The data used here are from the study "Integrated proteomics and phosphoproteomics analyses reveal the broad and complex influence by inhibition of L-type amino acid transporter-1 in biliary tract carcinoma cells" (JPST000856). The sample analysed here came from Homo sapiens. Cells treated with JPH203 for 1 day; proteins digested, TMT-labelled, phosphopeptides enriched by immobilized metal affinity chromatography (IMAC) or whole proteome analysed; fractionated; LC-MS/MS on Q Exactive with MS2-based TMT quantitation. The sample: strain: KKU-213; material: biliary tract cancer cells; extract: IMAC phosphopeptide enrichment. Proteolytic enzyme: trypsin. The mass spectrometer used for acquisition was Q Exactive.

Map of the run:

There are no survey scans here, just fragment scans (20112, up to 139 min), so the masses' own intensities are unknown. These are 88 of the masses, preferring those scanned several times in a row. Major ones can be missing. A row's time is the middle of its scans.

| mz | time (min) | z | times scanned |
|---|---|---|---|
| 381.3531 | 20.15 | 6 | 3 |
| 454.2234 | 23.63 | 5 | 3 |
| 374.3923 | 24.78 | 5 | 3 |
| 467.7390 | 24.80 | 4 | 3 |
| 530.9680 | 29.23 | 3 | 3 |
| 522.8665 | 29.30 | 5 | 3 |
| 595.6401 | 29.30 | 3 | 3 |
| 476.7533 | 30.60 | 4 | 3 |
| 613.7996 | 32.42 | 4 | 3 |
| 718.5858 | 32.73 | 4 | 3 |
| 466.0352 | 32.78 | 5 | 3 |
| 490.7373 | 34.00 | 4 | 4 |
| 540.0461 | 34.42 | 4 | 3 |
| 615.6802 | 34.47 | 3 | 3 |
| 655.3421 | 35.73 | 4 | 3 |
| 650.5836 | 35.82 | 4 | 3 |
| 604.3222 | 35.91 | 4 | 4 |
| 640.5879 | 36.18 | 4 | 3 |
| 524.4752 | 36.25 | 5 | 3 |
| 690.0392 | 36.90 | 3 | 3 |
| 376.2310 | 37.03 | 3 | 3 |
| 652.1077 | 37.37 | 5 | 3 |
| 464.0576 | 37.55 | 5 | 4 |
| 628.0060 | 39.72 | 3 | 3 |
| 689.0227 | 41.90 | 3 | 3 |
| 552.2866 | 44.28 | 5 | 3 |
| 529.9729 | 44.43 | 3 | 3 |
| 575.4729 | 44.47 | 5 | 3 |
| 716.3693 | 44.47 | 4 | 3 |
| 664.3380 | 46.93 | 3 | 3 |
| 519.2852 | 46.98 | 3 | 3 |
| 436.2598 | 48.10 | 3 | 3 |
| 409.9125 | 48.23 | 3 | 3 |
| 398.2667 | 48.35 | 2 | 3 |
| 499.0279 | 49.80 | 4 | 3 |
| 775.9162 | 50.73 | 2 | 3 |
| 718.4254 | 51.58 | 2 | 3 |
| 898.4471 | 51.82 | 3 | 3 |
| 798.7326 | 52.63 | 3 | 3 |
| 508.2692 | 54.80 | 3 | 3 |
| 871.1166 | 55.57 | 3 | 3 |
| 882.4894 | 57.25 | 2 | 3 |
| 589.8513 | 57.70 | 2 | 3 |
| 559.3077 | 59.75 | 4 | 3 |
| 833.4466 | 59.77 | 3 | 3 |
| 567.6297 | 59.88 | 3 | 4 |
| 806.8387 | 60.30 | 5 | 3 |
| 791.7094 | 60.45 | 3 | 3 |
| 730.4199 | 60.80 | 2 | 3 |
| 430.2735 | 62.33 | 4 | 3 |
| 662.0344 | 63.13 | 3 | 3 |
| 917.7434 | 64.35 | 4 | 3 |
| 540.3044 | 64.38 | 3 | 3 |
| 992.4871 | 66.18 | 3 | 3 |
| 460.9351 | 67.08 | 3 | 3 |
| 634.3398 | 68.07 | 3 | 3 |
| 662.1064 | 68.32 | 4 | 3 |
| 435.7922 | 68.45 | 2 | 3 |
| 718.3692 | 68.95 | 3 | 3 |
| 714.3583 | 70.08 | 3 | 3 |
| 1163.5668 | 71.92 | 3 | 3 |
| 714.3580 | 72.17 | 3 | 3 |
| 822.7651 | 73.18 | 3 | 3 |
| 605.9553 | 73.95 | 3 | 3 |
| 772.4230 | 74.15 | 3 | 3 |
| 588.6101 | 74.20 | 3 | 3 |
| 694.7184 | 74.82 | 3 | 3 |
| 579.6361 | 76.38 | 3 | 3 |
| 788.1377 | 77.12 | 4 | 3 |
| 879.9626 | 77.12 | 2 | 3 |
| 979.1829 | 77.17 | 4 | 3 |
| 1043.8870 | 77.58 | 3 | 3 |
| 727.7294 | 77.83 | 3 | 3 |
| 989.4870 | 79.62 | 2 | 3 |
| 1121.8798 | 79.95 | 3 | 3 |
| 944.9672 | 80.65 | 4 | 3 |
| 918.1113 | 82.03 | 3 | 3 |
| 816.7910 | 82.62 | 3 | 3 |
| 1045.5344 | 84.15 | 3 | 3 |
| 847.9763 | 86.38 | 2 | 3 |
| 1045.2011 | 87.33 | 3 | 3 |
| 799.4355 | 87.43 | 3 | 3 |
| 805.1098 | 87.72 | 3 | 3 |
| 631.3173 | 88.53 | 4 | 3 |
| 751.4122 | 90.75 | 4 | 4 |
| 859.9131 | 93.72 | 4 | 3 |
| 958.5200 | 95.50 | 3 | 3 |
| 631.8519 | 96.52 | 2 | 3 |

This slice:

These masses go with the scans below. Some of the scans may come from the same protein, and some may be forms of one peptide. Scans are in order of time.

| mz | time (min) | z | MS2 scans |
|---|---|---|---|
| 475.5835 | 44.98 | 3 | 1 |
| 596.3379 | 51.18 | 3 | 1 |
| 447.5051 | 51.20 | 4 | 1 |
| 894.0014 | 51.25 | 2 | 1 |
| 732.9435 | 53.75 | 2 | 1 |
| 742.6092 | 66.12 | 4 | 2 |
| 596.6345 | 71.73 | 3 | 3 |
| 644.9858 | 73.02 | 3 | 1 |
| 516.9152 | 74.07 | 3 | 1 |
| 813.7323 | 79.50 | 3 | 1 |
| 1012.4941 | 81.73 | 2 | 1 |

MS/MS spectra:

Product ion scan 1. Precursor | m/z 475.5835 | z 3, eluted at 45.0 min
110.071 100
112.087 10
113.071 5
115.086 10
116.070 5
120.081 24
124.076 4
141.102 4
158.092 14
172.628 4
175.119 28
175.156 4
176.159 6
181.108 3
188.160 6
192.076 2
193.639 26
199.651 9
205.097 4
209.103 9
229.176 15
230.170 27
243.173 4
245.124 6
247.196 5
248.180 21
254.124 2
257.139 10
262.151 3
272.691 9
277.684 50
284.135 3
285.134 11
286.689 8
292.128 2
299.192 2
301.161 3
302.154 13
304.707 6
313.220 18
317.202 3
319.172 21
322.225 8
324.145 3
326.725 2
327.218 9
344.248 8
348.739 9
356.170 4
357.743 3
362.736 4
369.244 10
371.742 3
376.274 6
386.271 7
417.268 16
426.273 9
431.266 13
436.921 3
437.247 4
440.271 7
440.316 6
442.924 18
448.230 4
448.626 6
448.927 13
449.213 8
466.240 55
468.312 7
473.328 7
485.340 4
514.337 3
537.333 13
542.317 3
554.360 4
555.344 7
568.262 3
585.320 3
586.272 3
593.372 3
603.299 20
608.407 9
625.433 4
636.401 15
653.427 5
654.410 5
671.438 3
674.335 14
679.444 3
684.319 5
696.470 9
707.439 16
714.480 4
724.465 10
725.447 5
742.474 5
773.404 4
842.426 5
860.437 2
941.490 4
Peak labels: 175.119 is y1, 262.151 is y2, 319.172 is y3, 466.240 is y4, 603.299 is y5, 302.154 is y5++, 674.335 is y6, 773.404 is y7, 386.271 is b1, 193.639 is b1++, 485.340 is b2, 243.173 is b2++, 158.092 is y1-NH3, 245.124 is y2-NH3, 301.161 is y3-H2O, 448.230 is y4-H2O, 449.213 is y4-NH3, 586.272 is y5-NH3, 842.426 is y8-H3PO4, 468.312 is b2-NH3, 554.360 is b3-H3PO4, 277.684 is b3-H3PO4++, 653.427 is b4-H3PO4, 327.218 is b4-H3PO4++, 724.465 is b5-H3PO4, 362.736 is b5-H3PO4++, 941.490 is b6-H2O, 431.266 is b6-H3PO4++, 442.924 is p-H3PO4+++, 181.108 is internal-AH-CO, 205.097 is internal-FG, 209.103 is internal-AH, 257.139 is internal-HF-CO, 285.134 is internal-HF, 292.128 is internal-FGS, 356.170 is internal-AHF, 110.071 is H immonium, 112.087 is R-NH3 immonium, 120.081 is F immonium, 230.170 is whole tag
Assignment: [TMT6plex]-RVS[Phospho]VAHFGSR
Match probability: 0.99
Competing matches: none
From: LLGL scribble cell polarity complex component 2 (LLGL2, Q6P1M3)

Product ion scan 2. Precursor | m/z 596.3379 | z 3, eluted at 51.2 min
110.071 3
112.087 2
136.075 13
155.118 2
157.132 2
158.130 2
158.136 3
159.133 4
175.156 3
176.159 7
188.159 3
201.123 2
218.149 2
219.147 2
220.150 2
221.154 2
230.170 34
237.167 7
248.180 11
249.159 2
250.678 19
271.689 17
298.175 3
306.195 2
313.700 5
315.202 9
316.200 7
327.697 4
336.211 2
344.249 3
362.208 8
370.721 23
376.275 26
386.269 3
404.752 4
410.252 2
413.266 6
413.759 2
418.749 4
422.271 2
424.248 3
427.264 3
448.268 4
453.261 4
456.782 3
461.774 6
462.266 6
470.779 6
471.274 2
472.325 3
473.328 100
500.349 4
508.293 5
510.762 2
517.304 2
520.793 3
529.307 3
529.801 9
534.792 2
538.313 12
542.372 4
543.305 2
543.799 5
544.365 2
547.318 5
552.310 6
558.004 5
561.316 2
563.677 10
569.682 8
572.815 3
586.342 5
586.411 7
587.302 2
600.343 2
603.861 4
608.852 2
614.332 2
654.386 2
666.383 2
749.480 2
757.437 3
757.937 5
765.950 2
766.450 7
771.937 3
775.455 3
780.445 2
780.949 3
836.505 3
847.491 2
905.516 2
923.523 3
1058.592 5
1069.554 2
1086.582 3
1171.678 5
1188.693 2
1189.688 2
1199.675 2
Peak labels: 376.275 is y1, 473.328 is y2, 237.167 is y2++, 586.411 is y3, 749.480 is y4, 836.505 is y5, 386.269 is b1, 542.372 is b2, 271.689 is b2++, 336.211 is b3++, 654.386 is b3-NH3, 327.697 is b3-NH3++, 370.721 is b4-H3PO4++, 427.264 is b5-H3PO4++, 470.779 is b6-H3PO4++, 510.762 is b6-H2O++, 552.310 is b7-H3PO4++, 608.852 is b8-H3PO4++, 563.677 is p-H3PO4+++, 201.123 is internal-LS, 112.087 is R-NH3 immonium, 136.075 is Y immonium, 230.170 is whole tag
Assignment: [TMT6plex]-RRES[Phospho]LSYIPK[TMT6plex]
Match probability: 0.99
Competing matches: none
From: Pleckstrin homology domain-containing family G member 3 (PLEKHG3, A1L390)

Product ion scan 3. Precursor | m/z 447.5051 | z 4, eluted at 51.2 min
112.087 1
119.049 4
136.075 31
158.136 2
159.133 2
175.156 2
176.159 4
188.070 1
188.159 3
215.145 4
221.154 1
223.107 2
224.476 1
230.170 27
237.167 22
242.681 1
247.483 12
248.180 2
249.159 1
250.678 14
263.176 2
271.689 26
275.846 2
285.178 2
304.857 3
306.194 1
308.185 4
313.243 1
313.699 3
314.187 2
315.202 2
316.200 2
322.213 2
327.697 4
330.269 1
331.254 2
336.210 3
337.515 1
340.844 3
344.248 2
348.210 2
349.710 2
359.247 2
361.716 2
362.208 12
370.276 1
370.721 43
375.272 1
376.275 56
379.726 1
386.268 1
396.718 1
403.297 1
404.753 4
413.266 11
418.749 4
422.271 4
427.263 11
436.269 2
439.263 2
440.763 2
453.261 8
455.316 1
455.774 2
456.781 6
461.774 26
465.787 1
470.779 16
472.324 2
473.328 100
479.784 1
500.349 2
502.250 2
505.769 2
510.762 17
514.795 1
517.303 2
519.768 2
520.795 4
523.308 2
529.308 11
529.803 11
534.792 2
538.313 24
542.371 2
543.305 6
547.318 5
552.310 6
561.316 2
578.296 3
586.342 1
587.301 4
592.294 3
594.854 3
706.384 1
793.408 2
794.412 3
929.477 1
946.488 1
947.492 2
Same neutral mass as scan 2, at another charge and at about the same time. Recurring here: scan 2's b1, b2, b2++, b3++, y1, y2 and y2++.
Peak labels: 376.275 is y1, 473.328 is y2, 237.167 is y2++, 386.268 is b1, 542.371 is b2, 271.689 is b2++, 336.210 is b3++, 224.476 is b3+++, 519.768 is b6++, 359.247 is y1-NH3, 455.316 is y2-H2O, 263.176 is b2-NH3++, 327.697 is b3-NH3++, 370.721 is b4-H3PO4++, 427.263 is b5-H3PO4++, 470.779 is b6-H3PO4++, 510.762 is b6-H2O++, 552.310 is b7-H3PO4++, 592.294 is b7-H2O++, 112.087 is R-NH3 immonium, 136.075 is Y immonium, 230.170 is whole tag
Assignment: [TMT6plex]-RRES[Phospho]LSYIPK[TMT6plex]
Match probability: 0.90
Competing matches: [TMT6plex]-RRESLS[Phospho]YIPK[TMT6plex], 0.05
From: Pleckstrin homology domain-containing family G member 3 (PLEKHG3, A1L390)

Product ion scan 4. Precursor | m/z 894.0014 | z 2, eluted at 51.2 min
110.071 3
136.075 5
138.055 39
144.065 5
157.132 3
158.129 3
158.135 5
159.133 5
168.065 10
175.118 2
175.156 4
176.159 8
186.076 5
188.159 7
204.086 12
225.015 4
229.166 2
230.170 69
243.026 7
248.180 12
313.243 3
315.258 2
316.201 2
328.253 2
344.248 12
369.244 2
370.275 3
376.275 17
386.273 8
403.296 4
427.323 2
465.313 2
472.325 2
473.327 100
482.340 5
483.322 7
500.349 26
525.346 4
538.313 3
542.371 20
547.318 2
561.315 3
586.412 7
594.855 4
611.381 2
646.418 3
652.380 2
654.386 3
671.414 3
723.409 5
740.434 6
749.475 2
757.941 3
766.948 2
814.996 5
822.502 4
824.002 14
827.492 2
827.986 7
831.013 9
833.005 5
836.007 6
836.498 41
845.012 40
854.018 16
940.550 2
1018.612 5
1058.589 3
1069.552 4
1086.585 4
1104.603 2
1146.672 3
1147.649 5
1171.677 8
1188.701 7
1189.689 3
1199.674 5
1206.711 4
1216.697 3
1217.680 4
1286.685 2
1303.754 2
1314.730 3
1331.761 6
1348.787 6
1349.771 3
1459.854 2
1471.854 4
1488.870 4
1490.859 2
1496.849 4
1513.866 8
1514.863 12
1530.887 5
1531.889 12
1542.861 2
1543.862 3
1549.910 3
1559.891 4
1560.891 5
The same neutral mass as scan 3, in a different charge state and at about the same time. Recurring here: that scan's b1, b2, y1 and y2.
Peak labels: 376.275 is y1, 473.327 is y2, 586.412 is y3, 749.475 is y4, 836.498 is y5, 386.273 is b1, 542.371 is b2, 671.414 is b3, 1018.612 is y7-H3PO4, 1147.649 is y8-H3PO4, 1303.754 is y9-H3PO4, 652.380 is y9-H3PO4++, 525.346 is b2-NH3, 654.386 is b3-NH3, 740.434 is b4-H3PO4, 940.550 is b6-H3PO4, 1216.697 is b8-H3PO4, 845.012 is p-H3PO4++, 136.075 is Y immonium, 230.170 is whole tag
Assignment: [TMT6plex]-RRES[Phospho]LSYIPK[TMT6plex]
Match probability: 0.95
Competing matches: none
From: Pleckstrin homology domain-containing family G member 3 (PLEKHG3, A1L390)

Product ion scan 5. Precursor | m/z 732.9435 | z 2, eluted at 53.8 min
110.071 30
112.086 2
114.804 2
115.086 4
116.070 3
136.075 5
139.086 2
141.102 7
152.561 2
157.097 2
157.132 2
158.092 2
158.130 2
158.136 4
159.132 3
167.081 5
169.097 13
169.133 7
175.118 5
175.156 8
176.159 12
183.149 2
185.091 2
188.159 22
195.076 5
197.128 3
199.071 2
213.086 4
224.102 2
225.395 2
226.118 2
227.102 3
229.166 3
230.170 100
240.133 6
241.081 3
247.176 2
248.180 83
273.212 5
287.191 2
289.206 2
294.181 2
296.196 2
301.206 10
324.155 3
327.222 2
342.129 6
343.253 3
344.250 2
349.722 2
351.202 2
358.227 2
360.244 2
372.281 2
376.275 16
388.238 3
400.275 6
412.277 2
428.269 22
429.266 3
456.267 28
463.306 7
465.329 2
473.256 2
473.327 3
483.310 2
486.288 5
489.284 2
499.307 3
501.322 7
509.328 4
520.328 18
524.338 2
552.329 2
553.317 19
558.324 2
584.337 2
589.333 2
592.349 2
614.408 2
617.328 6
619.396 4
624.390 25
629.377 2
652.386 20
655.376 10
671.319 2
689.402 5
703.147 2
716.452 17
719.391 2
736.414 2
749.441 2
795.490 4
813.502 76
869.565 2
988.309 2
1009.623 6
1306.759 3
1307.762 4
Peak labels: 376.275 is y1, 463.306 is y2, 520.328 is y3, 619.396 is y4, 716.452 is y5, 813.502 is y6, 1009.623 is y8, 327.222 is b1, 456.267 is b2, 553.317 is b3, 652.386 is b4, 749.441 is b5, 349.722 is y5-H2O++, 795.490 is y6-H2O, 428.269 is a2, 624.390 is a4, 294.181 is internal-PVP, 351.202 is internal-PPVG, 230.170 is whole tag
Assignment: [TMT6plex]-PEPVPPVGSK[TMT6plex]
Match probability: 0.99
Competing matches: none
From: Pleckstrin homology domain-containing family G member 3 (PLEKHG3, A1L390)

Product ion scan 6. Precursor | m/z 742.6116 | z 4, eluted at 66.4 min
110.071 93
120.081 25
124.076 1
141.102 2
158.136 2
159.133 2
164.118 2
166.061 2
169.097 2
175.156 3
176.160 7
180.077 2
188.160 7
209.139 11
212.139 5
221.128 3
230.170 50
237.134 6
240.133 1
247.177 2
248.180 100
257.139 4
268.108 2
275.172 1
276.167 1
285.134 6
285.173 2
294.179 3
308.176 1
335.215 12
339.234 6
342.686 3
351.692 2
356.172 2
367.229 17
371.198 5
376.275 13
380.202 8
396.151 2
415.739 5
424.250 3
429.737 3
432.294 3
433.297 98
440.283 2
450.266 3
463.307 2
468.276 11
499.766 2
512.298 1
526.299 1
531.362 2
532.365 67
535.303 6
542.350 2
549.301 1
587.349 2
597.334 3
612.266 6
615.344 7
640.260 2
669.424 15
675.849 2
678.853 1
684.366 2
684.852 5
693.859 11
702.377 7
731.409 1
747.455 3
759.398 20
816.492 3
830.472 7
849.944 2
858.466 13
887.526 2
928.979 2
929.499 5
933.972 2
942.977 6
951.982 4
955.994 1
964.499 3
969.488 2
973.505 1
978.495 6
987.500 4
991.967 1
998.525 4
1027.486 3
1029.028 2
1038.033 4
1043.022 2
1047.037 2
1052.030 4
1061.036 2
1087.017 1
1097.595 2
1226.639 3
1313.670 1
Peak labels: nothing assigned
Assignment: no confident match

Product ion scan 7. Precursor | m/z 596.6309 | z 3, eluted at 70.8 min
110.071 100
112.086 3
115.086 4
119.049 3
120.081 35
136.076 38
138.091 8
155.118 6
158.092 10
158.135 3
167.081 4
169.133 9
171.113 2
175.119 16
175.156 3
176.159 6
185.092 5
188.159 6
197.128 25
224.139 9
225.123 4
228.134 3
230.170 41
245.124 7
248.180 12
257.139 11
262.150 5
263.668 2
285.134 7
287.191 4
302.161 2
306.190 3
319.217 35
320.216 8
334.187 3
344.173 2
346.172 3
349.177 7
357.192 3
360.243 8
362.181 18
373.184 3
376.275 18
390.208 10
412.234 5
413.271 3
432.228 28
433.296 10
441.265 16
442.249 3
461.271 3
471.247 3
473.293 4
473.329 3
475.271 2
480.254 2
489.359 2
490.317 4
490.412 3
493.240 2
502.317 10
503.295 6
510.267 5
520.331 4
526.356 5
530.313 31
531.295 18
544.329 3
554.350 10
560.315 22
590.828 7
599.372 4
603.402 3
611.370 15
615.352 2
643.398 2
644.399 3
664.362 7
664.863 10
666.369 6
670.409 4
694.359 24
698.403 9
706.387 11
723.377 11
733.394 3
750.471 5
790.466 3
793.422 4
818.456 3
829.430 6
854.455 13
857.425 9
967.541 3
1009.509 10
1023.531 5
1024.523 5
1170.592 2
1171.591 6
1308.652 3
Peak labels: 175.119 is y1, 262.150 is y2, 390.208 is y4, 503.295 is y5, 560.315 is y6, 723.377 is y7, 441.265 is b3, 554.350 is b4, 611.370 is b5, 698.403 is b6, 158.092 is y1-NH3, 245.124 is y2-NH3, 373.184 is y4-NH3, 818.456 is y8-H2O, 854.455 is b8-H3PO4, 967.541 is b9-H3PO4, 413.271 is a3, 526.356 is a4, 670.409 is a6, 228.134 is internal-GGL, 112.086 is R-NH3 immonium, 136.076 is Y immonium, 230.170 is whole tag
Assignment: [TMT6plex]-PGGLGSS[Phospho]SLYGLGASR
Match probability: 0.90
Competing matches: none

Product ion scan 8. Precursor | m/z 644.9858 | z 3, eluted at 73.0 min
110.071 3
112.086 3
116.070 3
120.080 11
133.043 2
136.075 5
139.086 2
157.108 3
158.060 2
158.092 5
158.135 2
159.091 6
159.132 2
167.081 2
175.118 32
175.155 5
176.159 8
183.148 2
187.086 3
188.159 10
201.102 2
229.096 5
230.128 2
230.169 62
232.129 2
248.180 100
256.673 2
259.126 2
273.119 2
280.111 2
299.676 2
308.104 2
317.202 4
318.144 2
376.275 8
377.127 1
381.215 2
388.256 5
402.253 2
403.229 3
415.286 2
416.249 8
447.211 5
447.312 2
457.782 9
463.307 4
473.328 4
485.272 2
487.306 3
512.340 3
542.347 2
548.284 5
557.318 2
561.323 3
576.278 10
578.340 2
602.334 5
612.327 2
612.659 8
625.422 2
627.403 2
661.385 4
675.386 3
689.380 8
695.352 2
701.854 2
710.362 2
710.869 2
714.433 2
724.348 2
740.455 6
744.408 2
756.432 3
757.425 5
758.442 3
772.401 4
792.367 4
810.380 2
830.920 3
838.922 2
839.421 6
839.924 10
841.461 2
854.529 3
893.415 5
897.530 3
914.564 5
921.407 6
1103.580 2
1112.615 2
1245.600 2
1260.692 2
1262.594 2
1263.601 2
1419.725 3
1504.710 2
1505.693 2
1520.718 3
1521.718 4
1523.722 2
Peak labels: 175.118 is y1, 403.229 is y3, 914.564 is y6, 457.782 is y6++, 416.249 is b1, 576.278 is b2, 157.108 is y1-H2O, 158.092 is y1-NH3, 273.119 is y2-NH3, 897.530 is y6-NH3, 1112.615 is y8-H3PO4, 1419.725 is y10-H3PO4, 710.362 is y10-H3PO4++, 792.367 is b4-H3PO4, 921.407 is b5-H3PO4, 388.256 is a1, 548.284 is a2, 695.352 is a3, 612.327 is p-H3PO4+++, 512.340 is internal-PGK[TMT6plex], 625.422 is internal-PGK[TMT6plex]L, 112.086 is R-NH3 immonium, 120.080 is F immonium, 133.043 is C(cam) immonium, 159.091 is W immonium, 230.169 is whole tag, 710.869 is y10-H3PO4++ M+1
Assignment: [TMT6plex]-WC[Carbamidomethyl]FS[Phospho]EPGK[TMT6plex]LDR
Match probability: 0.99
Competing matches: none
From: Protein Shroom1 (SHROOM1, Q2M3G4)

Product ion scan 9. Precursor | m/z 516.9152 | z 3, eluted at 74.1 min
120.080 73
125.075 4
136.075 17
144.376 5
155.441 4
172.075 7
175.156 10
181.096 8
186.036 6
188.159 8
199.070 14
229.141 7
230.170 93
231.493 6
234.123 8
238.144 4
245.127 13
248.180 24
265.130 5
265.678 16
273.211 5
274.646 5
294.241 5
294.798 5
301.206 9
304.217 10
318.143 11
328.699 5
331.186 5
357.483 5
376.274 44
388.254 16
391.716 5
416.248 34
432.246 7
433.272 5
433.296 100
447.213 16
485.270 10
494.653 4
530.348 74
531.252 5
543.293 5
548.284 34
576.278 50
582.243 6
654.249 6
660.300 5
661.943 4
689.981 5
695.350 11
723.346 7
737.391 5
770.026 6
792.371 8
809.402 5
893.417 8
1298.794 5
Against scan 8, this peptide measures about 384.21 Da lighter. The peaks in common include that scan's b1 and b2. Shifted by that mass, divided by the ion's charge: that scan's y6 to 530.348 (y3 here), y6++ to 265.678 (y3++ here).
Peak labels: 376.274 is y1, 433.296 is y2, 530.348 is y3, 265.678 is y3++, 416.248 is b1, 576.278 is b2, 723.346 is b3, 792.371 is b4-H3PO4, 388.254 is a1, 548.284 is a2, 695.350 is a3, 120.080 is F immonium, 230.170 is whole tag
Assignment: [TMT6plex]-WC[Carbamidomethyl]FS[Phospho]EPGK[TMT6plex]
Match probability: 0.99
Competing matches: none
From: Protein Shroom1 (SHROOM1, Q2M3G4)

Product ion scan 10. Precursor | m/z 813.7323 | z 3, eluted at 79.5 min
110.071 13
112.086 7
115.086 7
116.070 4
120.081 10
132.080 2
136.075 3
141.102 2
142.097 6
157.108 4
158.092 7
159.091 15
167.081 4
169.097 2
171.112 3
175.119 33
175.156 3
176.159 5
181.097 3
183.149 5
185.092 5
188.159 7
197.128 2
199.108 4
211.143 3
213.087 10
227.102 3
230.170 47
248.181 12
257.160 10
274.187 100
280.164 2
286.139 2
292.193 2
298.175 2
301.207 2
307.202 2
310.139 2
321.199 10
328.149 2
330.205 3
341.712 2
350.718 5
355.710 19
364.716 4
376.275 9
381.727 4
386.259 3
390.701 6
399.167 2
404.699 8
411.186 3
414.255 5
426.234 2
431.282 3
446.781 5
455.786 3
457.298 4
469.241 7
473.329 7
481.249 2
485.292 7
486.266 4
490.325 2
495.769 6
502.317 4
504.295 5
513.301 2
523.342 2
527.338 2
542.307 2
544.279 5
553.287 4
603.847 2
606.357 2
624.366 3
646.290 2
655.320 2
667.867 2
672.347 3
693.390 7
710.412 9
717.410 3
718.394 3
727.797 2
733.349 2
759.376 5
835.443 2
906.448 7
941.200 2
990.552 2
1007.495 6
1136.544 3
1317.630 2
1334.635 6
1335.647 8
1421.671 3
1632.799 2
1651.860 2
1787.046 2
Peak labels: 175.119 is y1, 274.187 is y2, 486.266 is y4, 672.347 is y5, 759.376 is y6, 906.448 is y7, 1007.495 is y8, 1136.544 is y9, 1334.635 is y11, 1421.671 is y12, 414.255 is b2, 485.292 is b3, 321.199 is b4++, 404.699 is b5++, 553.287 is b8++, 157.108 is y1-H2O, 158.092 is y1-NH3, 257.160 is y2-NH3, 469.241 is y4-NH3, 655.320 is y5-NH3, 624.366 is b4-NH3, 710.412 is b5-H3PO4, 355.710 is b5-H3PO4++, 504.295 is b8-H3PO4++, 544.279 is b8-H2O++, 667.867 is b11-H3PO4++, 718.394 is b12-H3PO4++, 835.443 is b14-H3PO4++, 386.259 is a2, 457.298 is a3, 167.081 is internal-SP-H2O, 171.112 is internal-PT-CO, 181.097 is internal-PT-H2O, 183.149 is internal-PL-CO, 185.092 is internal-SP, 199.108 is internal-PT, 211.143 is internal-PL, 213.087 is internal-PD, 280.164 is internal-PLS-H2O, 286.139 is internal-SPT, 298.175 is internal-PLS, 310.139 is internal-PTE-H2O, 328.149 is internal-PTE, 399.167 is internal-WPD, 112.086 is R-NH3 immonium, 120.081 is F immonium, 159.091 is W immonium, 230.170 is whole tag, 1335.647 is y11 M+1
Assignment: [TMT6plex]-PSARS[Phospho]PLSPTETFSWPDVR
Match probability: 0.99
Competing matches: none
From: Pleckstrin homology domain-containing family G member 3 (PLEKHG3, A1L390)

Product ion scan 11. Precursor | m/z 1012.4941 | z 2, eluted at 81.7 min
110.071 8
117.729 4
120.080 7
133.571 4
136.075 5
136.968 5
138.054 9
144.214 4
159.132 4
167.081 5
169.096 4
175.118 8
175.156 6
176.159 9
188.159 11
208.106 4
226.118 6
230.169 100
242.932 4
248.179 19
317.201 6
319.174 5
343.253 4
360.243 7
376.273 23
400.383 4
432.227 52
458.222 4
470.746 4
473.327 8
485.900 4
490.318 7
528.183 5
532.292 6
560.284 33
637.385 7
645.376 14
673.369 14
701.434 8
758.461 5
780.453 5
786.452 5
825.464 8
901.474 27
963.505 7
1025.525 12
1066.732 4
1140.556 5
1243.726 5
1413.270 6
Peak labels: 376.273 is y1, 490.318 is y2, 637.385 is y3, 825.464 is y5, 317.201 is b1, 432.227 is b2, 560.284 is b3, 673.369 is b4, 786.452 is b5, 901.474 is b6, 1025.525 is y7-H3PO4, 1140.556 is y8-H3PO4, 532.292 is a3, 645.376 is a4, 758.461 is a5, 963.505 is p-H3PO4++, 120.080 is F immonium, 230.169 is whole tag
Assignment: [TMT6plex]-SDQLLDMS[Phospho]STFNK[TMT6plex]
Match probability: 0.95
Competing matches: none
From: Vesicle-associated membrane protein 5 (VAMP5, O95183)

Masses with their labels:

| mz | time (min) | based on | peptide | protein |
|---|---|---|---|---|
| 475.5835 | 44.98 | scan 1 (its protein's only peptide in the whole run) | [TMT6plex]-RVS[Phospho]VAHFGSR | LLGL2 (rests on one peptide) |
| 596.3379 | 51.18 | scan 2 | [TMT6plex]-RRES[Phospho]LSYIPK[TMT6plex] | PLEKHG3 |
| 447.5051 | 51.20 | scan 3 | [TMT6plex]-RRES[Phospho]LSYIPK[TMT6plex] (site uncertain) | PLEKHG3 |
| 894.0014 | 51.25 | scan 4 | [TMT6plex]-RRES[Phospho]LSYIPK[TMT6plex] | PLEKHG3 |
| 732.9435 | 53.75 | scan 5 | [TMT6plex]-PEPVPPVGSK[TMT6plex] | PLEKHG3 |
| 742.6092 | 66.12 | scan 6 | no label | - |
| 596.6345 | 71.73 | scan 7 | [TMT6plex]-PGGLGSS[Phospho]SLYGLGASR | - |
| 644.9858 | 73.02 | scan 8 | [TMT6plex]-WC[Carbamidomethyl]FS[Phospho]EPGK[TMT6plex]LDR | SHROOM1 |
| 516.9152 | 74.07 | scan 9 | [TMT6plex]-WC[Carbamidomethyl]FS[Phospho]EPGK[TMT6plex] | SHROOM1 |
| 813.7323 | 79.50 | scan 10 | [TMT6plex]-PSARS[Phospho]PLSPTETFSWPDVR | PLEKHG3 |
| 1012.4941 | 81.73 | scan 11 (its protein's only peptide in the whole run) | [TMT6plex]-SDQLLDMS[Phospho]STFNK[TMT6plex] | VAMP5 (rests on one peptide) |

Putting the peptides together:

- Scans 2, 3, 4, 5 and 10: 3 peptides of Pleckstrin homology domain-containing family G member 3 (PLEKHG3, A1L390). These scans cover residues 738-747, 765-774 and 1033-1051 of its 1219 residues.
- Scans 8 and 9: 2 peptides of Protein Shroom1 (SHROOM1, Q2M3G4). These scans cover residues 221-231 of its 852 residues.